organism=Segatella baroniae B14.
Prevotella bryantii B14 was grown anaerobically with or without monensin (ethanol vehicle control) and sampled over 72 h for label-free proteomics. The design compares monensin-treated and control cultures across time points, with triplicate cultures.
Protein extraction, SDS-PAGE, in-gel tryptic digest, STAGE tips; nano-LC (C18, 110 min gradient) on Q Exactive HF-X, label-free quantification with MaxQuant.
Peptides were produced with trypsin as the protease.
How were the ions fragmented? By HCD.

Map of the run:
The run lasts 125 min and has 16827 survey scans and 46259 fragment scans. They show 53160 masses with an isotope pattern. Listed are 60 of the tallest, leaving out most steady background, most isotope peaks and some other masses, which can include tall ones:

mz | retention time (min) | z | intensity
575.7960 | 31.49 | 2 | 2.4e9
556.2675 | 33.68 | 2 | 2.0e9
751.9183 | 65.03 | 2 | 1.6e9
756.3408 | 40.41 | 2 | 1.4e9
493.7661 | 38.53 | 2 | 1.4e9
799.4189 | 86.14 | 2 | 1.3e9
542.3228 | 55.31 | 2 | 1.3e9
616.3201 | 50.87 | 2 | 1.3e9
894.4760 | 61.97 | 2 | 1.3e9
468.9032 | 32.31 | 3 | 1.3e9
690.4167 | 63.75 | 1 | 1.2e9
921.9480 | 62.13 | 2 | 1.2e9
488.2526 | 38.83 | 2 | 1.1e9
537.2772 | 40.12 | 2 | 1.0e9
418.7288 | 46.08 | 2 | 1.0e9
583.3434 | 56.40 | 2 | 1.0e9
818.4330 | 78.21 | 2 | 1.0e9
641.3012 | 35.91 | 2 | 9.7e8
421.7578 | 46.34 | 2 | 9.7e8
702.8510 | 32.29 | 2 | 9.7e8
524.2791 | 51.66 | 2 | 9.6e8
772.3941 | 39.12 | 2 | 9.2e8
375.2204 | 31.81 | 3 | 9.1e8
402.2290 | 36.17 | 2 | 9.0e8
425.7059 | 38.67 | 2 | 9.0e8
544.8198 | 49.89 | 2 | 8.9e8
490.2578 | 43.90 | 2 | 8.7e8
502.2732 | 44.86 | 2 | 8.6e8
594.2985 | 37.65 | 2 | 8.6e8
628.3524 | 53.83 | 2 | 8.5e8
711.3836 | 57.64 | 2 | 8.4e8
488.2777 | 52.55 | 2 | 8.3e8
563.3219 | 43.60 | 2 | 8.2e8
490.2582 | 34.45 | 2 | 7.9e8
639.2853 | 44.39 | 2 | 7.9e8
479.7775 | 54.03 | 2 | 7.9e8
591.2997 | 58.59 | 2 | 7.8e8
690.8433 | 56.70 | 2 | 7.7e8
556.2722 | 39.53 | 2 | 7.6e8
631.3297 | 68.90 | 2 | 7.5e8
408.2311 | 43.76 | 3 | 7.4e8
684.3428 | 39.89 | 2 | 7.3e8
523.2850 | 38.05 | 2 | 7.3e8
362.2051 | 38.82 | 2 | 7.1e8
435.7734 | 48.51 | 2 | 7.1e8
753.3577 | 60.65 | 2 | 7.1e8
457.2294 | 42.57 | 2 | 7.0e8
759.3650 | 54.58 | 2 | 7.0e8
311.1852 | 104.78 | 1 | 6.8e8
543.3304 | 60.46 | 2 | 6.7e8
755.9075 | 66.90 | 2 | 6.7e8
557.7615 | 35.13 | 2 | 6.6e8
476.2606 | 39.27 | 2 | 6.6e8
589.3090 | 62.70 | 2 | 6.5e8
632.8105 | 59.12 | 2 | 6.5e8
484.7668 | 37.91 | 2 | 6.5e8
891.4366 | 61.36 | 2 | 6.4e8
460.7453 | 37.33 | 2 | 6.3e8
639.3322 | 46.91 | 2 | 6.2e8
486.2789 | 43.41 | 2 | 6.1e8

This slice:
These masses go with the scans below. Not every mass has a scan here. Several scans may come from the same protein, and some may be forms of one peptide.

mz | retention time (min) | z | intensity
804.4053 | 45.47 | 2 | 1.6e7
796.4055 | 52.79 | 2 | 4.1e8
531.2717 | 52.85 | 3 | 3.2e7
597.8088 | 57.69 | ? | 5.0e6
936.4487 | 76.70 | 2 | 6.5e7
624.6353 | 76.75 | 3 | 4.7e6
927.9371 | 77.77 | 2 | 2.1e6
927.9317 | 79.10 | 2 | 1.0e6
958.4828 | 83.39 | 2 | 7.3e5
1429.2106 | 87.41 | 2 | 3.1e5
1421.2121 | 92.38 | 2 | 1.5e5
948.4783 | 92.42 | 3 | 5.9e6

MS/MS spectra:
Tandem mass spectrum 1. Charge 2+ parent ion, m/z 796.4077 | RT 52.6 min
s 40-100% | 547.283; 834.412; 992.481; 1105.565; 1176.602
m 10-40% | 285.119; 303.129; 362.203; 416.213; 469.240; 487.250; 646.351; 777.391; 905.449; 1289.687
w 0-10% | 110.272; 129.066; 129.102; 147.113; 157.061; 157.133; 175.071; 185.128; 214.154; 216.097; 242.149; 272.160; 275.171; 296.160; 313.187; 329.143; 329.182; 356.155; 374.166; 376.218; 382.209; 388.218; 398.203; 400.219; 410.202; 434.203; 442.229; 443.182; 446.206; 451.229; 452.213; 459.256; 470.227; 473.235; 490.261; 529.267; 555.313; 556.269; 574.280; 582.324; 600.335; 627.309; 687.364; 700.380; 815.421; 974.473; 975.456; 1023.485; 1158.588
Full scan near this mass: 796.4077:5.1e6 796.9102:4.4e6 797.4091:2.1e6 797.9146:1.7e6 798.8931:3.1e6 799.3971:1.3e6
Annotated peaks:
147.11	y1
275.17	y3
362.20	y4
490.26	y5
547.28	y6
646.35	y7
777.39	y8
834.41	y9
905.45	y10
992.48	y11
1105.57	y12
1176.60	y13
1289.69	y14
175.07	b2
303.13	b3
416.21	b4
487.25	b5
600.34	b6
687.36	b7
815.42	b9
129.10	y1-H2O
473.24	y5-NH3
529.27	y6-H2O
974.47	y11-H2O
975.46	y11-NH3
1158.59	y13-H2O
157.06	b2-H2O
285.12	b3-H2O
398.20	b4-H2O
469.24	b5-H2O
470.23	b5-NH3
582.32	b6-H2O
388.22	a4
459.26	a5
129.07	int. AG
157.13	int. IA-CO
185.13	int. IA
214.15	int. QI-CO
216.10	int. SQ
242.15	int. QI
272.16	int. AIS
313.19	int. QIA
329.18	int. SQI
400.22	int. SQIA
Call: SSQIAISAGMVGQSGAK
ID confidence: 99%

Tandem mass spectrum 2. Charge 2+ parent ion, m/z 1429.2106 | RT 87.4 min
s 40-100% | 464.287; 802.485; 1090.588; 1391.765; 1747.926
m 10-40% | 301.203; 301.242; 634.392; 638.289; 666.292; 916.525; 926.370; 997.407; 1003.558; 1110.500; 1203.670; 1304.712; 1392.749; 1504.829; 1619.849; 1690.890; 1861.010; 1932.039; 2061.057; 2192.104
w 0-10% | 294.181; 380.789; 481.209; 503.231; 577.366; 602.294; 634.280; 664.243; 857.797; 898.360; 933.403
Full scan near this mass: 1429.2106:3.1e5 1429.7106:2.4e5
Annotated peaks:
294.18	y2
464.29	y4
577.37	y5
634.39	y6
802.49	y8
916.53	y9
1003.56	y10
1090.59	y11
1203.67	y12
1304.71	y13
1391.77	y14
1504.83	y15
1619.85	y16
1690.89	y17
1747.93	y18
1861.01	y19
1932.04	y20
2061.06	y21
2192.10	y22
481.21	b4
666.29	b7
926.37	b9
997.41	b10
1110.50	b11
602.29	b7-CH4SO
Call: YVAM(ox)GGAMEALGADISTISSNPAGIGLFK
ID confidence: 99%

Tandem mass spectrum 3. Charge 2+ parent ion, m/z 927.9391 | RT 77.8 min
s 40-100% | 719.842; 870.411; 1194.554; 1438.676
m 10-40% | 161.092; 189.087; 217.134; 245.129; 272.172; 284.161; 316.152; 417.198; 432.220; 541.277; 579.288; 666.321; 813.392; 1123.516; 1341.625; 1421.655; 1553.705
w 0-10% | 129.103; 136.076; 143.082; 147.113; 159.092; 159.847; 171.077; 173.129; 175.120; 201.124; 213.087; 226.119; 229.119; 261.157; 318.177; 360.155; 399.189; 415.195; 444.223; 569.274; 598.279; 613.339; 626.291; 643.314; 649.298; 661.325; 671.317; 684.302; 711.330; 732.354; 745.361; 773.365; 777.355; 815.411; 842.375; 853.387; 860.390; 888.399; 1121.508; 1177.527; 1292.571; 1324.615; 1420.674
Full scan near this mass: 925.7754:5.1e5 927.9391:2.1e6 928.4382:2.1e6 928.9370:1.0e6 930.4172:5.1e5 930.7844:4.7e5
Annotated peaks:
147.11	y1
261.16	y2
318.18	y3
432.22	y4
579.29	y5
666.32	y6
813.39	y7
870.41	y8
1123.52	y11
1194.55	y12
1341.63	y13
671.32	y13++
1438.68	y14
719.84	y14++
1553.71	y15
777.36	y15++
189.09	b2
417.20	b4
661.33	b6
732.35	b7
129.10	y1-H2O
415.20	y4-NH3
649.30	y6-NH3
853.39	y8-NH3
1177.53	y12-NH3
1420.67	y14-H2O
1421.66	y14-NH3
711.33	y14-NH3++
171.08	b2-H2O
284.16	b3-H2O
399.19	b4-H2O
643.31	b6-H2O
161.09	a2
173.13	int. SL-CO
201.12	int. SL
213.09	int. DP
217.13	int. PF-CO
229.12	int. LD
245.13	int. PF
316.15	int. SLD
360.16	int. DPF
569.27	int. PFAN(-nh3)GV
Call: TSLDPFAN(-nh3)GVGFSFNGNK
ID confidence: 55%
Runners-up: another sequence or form - 45%

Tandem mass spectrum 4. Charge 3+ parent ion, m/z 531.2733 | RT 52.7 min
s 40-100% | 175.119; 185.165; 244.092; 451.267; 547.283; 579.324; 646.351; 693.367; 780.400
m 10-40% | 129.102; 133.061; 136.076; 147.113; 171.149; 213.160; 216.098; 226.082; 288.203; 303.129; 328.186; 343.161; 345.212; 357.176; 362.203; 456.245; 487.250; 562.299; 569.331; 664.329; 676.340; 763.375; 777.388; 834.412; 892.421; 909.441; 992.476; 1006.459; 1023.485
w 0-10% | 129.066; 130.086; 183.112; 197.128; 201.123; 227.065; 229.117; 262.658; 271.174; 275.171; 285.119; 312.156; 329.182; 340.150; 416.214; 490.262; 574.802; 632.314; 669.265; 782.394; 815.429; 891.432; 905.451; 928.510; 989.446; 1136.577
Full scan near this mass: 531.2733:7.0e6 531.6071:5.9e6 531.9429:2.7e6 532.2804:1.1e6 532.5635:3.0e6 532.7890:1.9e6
Same neutral mass as scan 1, at another charge and at about the same time. Recurring here: that scan's y4, y5, y6, y7, y8, y9, y10 and y11.
Annotated peaks:
147.11	y1
275.17	y3
362.20	y4
490.26	y5
547.28	y6
646.35	y7
777.39	y8
834.41	y9
905.45	y10
992.48	y11
303.13	b3
416.21	b4
487.25	b5
815.43	b9
129.10	y1-H2O
130.09	y1-NH3
201.12	y2-NH3
285.12	b3-H2O
216.10	int. SAG
329.18	int. SQI
Call: SSQIAISAGMVGQSGAK
ID confidence: 99%
Likely co-fragmented peptide: LVDQINESNQYIR/3 at m/z 531.27, with y1 175.12, b2 213.16, y2 288.20, b3 328.19, y3 451.27, b4 456.25, b5 569.33, y4 579.32, y5 693.37, y6 780.40, y7 909.44, y8 1023.49

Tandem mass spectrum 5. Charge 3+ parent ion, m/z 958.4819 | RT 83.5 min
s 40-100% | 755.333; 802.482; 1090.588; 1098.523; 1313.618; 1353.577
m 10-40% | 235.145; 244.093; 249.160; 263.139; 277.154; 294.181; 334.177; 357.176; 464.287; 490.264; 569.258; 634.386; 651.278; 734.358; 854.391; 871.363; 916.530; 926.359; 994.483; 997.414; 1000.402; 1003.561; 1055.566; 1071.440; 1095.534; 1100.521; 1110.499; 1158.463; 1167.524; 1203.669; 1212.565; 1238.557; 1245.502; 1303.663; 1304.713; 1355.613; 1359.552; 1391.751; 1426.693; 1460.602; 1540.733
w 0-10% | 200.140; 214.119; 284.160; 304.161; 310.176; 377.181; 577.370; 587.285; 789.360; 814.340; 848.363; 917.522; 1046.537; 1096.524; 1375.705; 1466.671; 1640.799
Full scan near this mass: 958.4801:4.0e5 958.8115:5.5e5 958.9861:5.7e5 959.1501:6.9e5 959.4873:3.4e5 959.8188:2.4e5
Against scan 2, the neutral mass is about 16.02 Da heavier. The peaks in common include that scan's y6, y8, y9, y10, y11, y12, y13 and y14.
Annotated peaks:
294.18	y2
464.29	y4
577.37	y5
634.39	y6
802.48	y8
916.53	y9
1003.56	y10
1090.59	y11
1203.67	y12
1304.71	y13
1391.75	y14
263.14	b2
334.18	b3
277.15	y2-NH3
235.15	a2
244.09	int. GAD
357.18	int. LGAD
Call: YVAM(ox)GGAM(ox)EALGADISTISSNPAGIGLFK
ID confidence: 90%
Likely co-fragmented peptide: LYVNITNPFVWGSDYK/2 at m/z 958.48, with y2 310.18, b4 490.26, y5 569.26, y6 755.33, y9 1098.52, y10 1212.57, y11 1313.62, y12 1426.69, y13 1540.73

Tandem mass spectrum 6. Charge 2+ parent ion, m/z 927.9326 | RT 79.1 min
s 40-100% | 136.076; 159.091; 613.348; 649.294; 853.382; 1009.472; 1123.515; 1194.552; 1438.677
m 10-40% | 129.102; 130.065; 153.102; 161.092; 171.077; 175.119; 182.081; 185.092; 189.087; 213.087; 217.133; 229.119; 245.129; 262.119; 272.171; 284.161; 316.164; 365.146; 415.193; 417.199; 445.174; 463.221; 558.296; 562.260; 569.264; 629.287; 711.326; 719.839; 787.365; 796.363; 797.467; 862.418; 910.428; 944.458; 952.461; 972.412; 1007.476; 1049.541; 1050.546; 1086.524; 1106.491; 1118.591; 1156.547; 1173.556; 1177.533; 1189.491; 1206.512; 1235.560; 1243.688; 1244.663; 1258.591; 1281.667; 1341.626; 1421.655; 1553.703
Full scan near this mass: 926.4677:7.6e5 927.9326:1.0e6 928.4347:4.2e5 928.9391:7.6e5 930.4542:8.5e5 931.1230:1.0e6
Annotated peaks:
415.19	y4
562.26	y5
649.29	y6
796.36	y7
853.38	y8
952.46	y9
1009.47	y10
1123.52	y11
1194.55	y12
1341.63	y13
1438.68	y14
719.84	y14++
1553.70	y15
189.09	b2
417.20	b4
129.10	y1-H2O
1106.49	y11-NH3
1177.53	y12-NH3
1421.66	y14-NH3
711.33	y14-NH3++
171.08	b2-H2O
284.16	b3-H2O
161.09	a2
185.09	int. DP-CO
213.09	int. DP
217.13	int. PF-CO
229.12	int. LD
245.13	int. PF
316.16	int. PFA
Call: TSLDPFANGVGFSFN(-nh3)GNK
ID confidence: 35%
Runners-up: TSLDPFANGVGFSFNGN(-nh3)K - 35%; another sequence or form - 30%

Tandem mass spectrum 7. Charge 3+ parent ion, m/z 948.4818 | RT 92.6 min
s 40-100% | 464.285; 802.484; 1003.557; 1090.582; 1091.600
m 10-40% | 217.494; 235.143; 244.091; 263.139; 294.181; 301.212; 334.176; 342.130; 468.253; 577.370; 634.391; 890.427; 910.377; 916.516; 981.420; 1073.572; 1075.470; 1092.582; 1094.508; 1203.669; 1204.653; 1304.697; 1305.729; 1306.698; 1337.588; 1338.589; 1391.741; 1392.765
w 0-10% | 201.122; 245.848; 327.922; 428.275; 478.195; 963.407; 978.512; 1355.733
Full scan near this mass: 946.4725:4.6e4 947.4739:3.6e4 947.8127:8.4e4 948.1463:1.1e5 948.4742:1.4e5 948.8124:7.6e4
Annotated peaks:
294.18	y2
464.29	y4
577.37	y5
634.39	y6
802.48	y8
916.52	y9
1003.56	y10
1090.58	y11
1203.67	y12
1391.74	y14
263.14	b2
334.18	b3
910.38	b9
981.42	b10
1094.51	b11
1337.59	b14
1073.57	y11-NH3
963.41	b10-H2O
235.14	a2
201.12	int. IS
244.09	int. GAD
1338.59	b14 iso1
Call: YVAMGGAMEALGADISTISSNPAGIGLFK selected as M+2
ID confidence: 99%

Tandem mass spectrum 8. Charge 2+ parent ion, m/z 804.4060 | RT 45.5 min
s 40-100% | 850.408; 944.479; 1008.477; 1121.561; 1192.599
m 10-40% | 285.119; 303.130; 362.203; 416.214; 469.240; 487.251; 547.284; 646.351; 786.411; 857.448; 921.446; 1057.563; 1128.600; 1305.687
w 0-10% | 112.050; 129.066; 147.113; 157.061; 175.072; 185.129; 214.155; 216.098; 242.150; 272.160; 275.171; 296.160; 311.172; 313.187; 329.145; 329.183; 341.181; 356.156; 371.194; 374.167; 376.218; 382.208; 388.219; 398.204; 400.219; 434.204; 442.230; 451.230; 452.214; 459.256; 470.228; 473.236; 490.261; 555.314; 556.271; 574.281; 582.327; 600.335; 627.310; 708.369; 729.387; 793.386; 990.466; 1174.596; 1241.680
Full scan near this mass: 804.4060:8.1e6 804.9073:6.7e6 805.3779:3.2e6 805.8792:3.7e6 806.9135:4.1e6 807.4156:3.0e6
Compared with scan 1, the neutral mass is about 16.00 Da heavier. Recurring here: scan 1's b5, b6, y1, y3, y4, y5, y6 and y7. Shifted by that mass: that scan's y8 to 793.39, y9 to 850.41, y10 to 921.45, y11 to 1008.48, y12 to 1121.56.
Annotated peaks:
147.11	y1
275.17	y3
362.20	y4
490.26	y5
547.28	y6
646.35	y7
793.39	y8
850.41	y9
921.45	y10
1008.48	y11
1121.56	y12
1192.60	y13
1305.69	y14
175.07	b2
303.13	b3
416.21	b4
487.25	b5
600.34	b6
473.24	y5-NH3
729.39	y8-CH4SO
786.41	y9-CH4SO
857.45	y10-CH4SO
944.48	y11-CH4SO
990.47	y11-H2O
1057.56	y12-CH4SO
1128.60	y13-CH4SO
1174.60	y13-H2O
1241.68	y14-CH4SO
708.37	y15-H2O++
157.06	b2-H2O
285.12	b3-H2O
398.20	b4-H2O
469.24	b5-H2O
470.23	b5-NH3
582.33	b6-H2O
388.22	a4
459.26	a5
129.07	int. AG
185.13	int. IA
214.16	int. QI-CO
216.10	int. SQ
242.15	int. QI
272.16	int. AIS
311.17	int. SQI-H2O
313.19	int. QIA
329.18	int. SQI
400.22	int. SQIA
Call: SSQIAISAGM(ox)VGQSGAK
ID confidence: 99%

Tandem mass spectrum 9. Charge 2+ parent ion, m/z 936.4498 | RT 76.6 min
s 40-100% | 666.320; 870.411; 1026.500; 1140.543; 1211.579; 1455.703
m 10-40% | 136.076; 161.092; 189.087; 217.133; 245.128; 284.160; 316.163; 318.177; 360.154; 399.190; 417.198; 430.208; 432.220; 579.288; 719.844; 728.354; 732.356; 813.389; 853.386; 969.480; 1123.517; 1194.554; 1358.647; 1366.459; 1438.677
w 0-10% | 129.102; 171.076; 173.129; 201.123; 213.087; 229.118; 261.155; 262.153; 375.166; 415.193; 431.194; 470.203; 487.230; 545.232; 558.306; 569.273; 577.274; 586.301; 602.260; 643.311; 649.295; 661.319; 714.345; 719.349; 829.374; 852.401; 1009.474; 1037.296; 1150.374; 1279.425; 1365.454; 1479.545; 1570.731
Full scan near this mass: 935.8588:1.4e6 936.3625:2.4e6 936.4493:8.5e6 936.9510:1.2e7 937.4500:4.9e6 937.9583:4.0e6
Annotated peaks:
261.16	y2
318.18	y3
432.22	y4
579.29	y5
666.32	y6
813.39	y7
870.41	y8
969.48	y9
1026.50	y10
1140.54	y11
1211.58	y12
1358.65	y13
1455.70	y14
728.35	y14++
1570.73	y15
189.09	b2
417.20	b4
661.32	b6
732.36	b7
129.10	y1-H2O
415.19	y4-NH3
649.30	y6-NH3
852.40	y8-H2O
853.39	y8-NH3
1009.47	y10-NH3
1123.52	y11-NH3
1194.55	y12-NH3
1438.68	y14-NH3
719.35	y14-H2O++
719.84	y14-NH3++
171.08	b2-H2O
284.16	b3-H2O
399.19	b4-H2O
643.31	b6-H2O
714.35	b7-H2O
829.37	b8-NH3
161.09	a2
173.13	int. SL-CO
201.12	int. SL
213.09	int. DP
217.13	int. PF-CO
229.12	int. LD
245.13	int. PF
316.16	int. PFA
360.15	int. DPF
430.21	int. PFAN
431.19	int. DPFA
487.23	int. PFANG
586.30	int. PFANGV
Call: TSLDPFANGVGFSFNGNK
ID confidence: 99%

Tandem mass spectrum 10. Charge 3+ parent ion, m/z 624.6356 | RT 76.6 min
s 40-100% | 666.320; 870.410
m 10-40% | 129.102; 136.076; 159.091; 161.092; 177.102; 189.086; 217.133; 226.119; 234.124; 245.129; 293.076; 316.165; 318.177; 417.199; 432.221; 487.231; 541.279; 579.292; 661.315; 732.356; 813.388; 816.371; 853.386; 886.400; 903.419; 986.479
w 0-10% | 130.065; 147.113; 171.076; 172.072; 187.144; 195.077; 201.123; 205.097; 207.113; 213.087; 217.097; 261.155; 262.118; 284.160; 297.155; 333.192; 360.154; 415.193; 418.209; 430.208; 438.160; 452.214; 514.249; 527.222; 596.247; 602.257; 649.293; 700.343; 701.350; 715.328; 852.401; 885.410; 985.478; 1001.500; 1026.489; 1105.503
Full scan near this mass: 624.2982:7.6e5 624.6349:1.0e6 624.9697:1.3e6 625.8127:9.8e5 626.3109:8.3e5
The same neutral mass as scan 9, in a different charge state and at about the same time. Shared peaks include that scan's y2, y3, y4, y5, y6, y7, y8 and y10.
Annotated peaks:
147.11	y1
261.16	y2
318.18	y3
432.22	y4
579.29	y5
666.32	y6
813.39	y7
870.41	y8
1026.49	y10
189.09	b2
417.20	b4
514.25	b5
661.32	b6
732.36	b7
903.42	b9
129.10	y1-H2O
415.19	y4-NH3
649.29	y6-NH3
852.40	y8-H2O
853.39	y8-NH3
171.08	b2-H2O
284.16	b3-H2O
885.41	b9-H2O
886.40	b9-NH3
161.09	a2
172.07	int. NG
177.10	int. GF-CO
201.12	int. SL
205.10	int. GF
213.09	int. DP
217.13	int. PF-CO
234.12	int. FN-CO
245.13	int. PF
262.12	int. FN
316.17	int. PFA
360.15	int. DPF
430.21	int. PFAN
487.23	int. PFANG
Call: TSLDPFANGVGFSFNGNK
ID confidence: 99%

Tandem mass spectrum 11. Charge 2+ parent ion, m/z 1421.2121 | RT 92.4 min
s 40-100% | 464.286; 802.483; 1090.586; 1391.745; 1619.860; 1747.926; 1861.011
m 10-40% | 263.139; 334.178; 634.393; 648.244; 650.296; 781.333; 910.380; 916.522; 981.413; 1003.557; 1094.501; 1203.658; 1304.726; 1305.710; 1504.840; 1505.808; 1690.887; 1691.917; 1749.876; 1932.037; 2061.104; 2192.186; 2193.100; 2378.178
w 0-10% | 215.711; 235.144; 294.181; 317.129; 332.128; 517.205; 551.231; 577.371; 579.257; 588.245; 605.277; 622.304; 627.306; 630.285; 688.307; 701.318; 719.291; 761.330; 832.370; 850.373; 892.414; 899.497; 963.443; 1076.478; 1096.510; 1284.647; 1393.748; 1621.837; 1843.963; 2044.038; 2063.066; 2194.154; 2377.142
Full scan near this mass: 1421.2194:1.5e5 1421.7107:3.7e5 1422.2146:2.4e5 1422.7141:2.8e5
Compared with scan 2, this peptide measures about 16.00 Da lighter. The peaks in common include that scan's y13, y14, y15, y16, y17, y18, y19 and y20. Shifted by that mass: that scan's b7 to 650.30, b9 to 910.38, b10 to 981.41, b11 to 1094.50.
Annotated peaks:
294.18	y2
464.29	y4
577.37	y5
634.39	y6
802.48	y8
916.52	y9
1003.56	y10
1090.59	y11
1203.66	y12
1304.73	y13
1391.75	y14
1504.84	y15
1619.86	y16
1690.89	y17
1747.93	y18
1861.01	y19
1932.04	y20
2061.10	y21
263.14	b2
334.18	b3
579.26	b6
650.30	b7
781.33	b8
910.38	b9
981.41	b10
1094.50	b11
899.50	y9-NH3
1843.96	y19-NH3
2044.04	y21-NH3
1076.48	b11-H2O
235.14	a2
622.30	a7
317.13	int. AMGG
332.13	int. AME
Call: YVAMGGAMEALGADISTISSNPAGIGLFK
ID confidence: 99%

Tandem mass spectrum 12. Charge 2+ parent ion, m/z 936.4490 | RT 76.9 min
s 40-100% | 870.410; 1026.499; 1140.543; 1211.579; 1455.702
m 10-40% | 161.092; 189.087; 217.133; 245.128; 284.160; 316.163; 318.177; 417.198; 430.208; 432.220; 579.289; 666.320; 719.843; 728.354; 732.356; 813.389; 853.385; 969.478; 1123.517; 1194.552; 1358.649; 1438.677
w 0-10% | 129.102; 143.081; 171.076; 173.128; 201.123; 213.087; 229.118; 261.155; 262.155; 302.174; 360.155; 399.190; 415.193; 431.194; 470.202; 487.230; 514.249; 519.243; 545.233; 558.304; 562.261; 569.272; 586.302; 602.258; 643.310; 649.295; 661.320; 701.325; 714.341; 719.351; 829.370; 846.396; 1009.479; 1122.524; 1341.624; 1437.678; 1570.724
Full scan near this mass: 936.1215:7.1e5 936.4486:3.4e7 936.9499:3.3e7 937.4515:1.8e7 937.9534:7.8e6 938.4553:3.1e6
The same neutral mass as scan 10, at another charge and at about the same time. Recurring here: scan 10's y2, y3, y4, y5, y6, y7, y8 and y10.
Annotated peaks:
261.16	y2
318.18	y3
432.22	y4
579.29	y5
666.32	y6
813.39	y7
870.41	y8
969.48	y9
1026.50	y10
1140.54	y11
1211.58	y12
1358.65	y13
1455.70	y14
728.35	y14++
1570.72	y15
189.09	b2
302.17	b3
417.20	b4
514.25	b5
661.32	b6
732.36	b7
846.40	b8
129.10	y1-H2O
415.19	y4-NH3
562.26	y5-NH3
649.30	y6-NH3
853.39	y8-NH3
1009.48	y10-NH3
1122.52	y11-H2O
1123.52	y11-NH3
1194.55	y12-NH3
1341.62	y13-NH3
1437.68	y14-H2O
1438.68	y14-NH3
719.35	y14-H2O++
719.84	y14-NH3++
171.08	b2-H2O
284.16	b3-H2O
399.19	b4-H2O
643.31	b6-H2O
714.34	b7-H2O
829.37	b8-NH3
161.09	a2
173.13	int. SL-CO
201.12	int. SL
213.09	int. DP
217.13	int. PF-CO
229.12	int. LD
245.13	int. PF
316.16	int. PFA
360.16	int. DPF
430.21	int. PFAN
431.19	int. DPFA
487.23	int. PFANG
586.30	int. PFANGV
Call: TSLDPFANGVGFSFNGNK
ID confidence: 99%

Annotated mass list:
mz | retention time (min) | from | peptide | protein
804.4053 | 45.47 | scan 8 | SSQIAISAGM(ox)VGQSGAK | Uncharacterized protein (D8DXW1)
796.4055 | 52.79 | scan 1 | SSQIAISAGMVGQSGAK | Uncharacterized protein (D8DXW1)
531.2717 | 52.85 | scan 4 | SSQIAISAGMVGQSGAK | Uncharacterized protein (D8DXW1)
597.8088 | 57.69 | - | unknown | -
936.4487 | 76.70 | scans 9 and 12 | TSLDPFANGVGFSFNGNK | Uncharacterized protein (D8DXW1)
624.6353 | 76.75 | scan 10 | TSLDPFANGVGFSFNGNK | Uncharacterized protein (D8DXW1)
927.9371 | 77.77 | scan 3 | TSLDPFAN(-nh3)GVGFSFNGNK (uncertain) | Uncharacterized protein (D8DXW1), if the peptide is right
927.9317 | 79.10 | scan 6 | TSLDPFANGVGFSFN(-nh3)GNK (only a guess) | Uncharacterized protein (D8DXW1), if the peptide is right
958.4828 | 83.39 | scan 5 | YVAM(ox)GGAM(ox)EALGADISTISSNPAGIGLFK | Uncharacterized protein (D8DXW1)
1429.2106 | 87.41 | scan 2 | YVAM(ox)GGAMEALGADISTISSNPAGIGLFK | Uncharacterized protein (D8DXW1)
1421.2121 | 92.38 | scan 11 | YVAMGGAMEALGADISTISSNPAGIGLFK | Uncharacterized protein (D8DXW1)
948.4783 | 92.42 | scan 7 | YVAMGGAMEALGADISTISSNPAGIGLFK selected as M+2 | Uncharacterized protein (D8DXW1)

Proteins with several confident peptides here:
- Scans 1, 2, 4, 5, 7, 8, 9, 10, 11 and 12: 3 peptides of Uncharacterized protein (PBR_0146, D8DXW1, Segatella baroniae). These scans cover residues 40-103 of its 531 residues. Scans 3 and 6 may belong here too.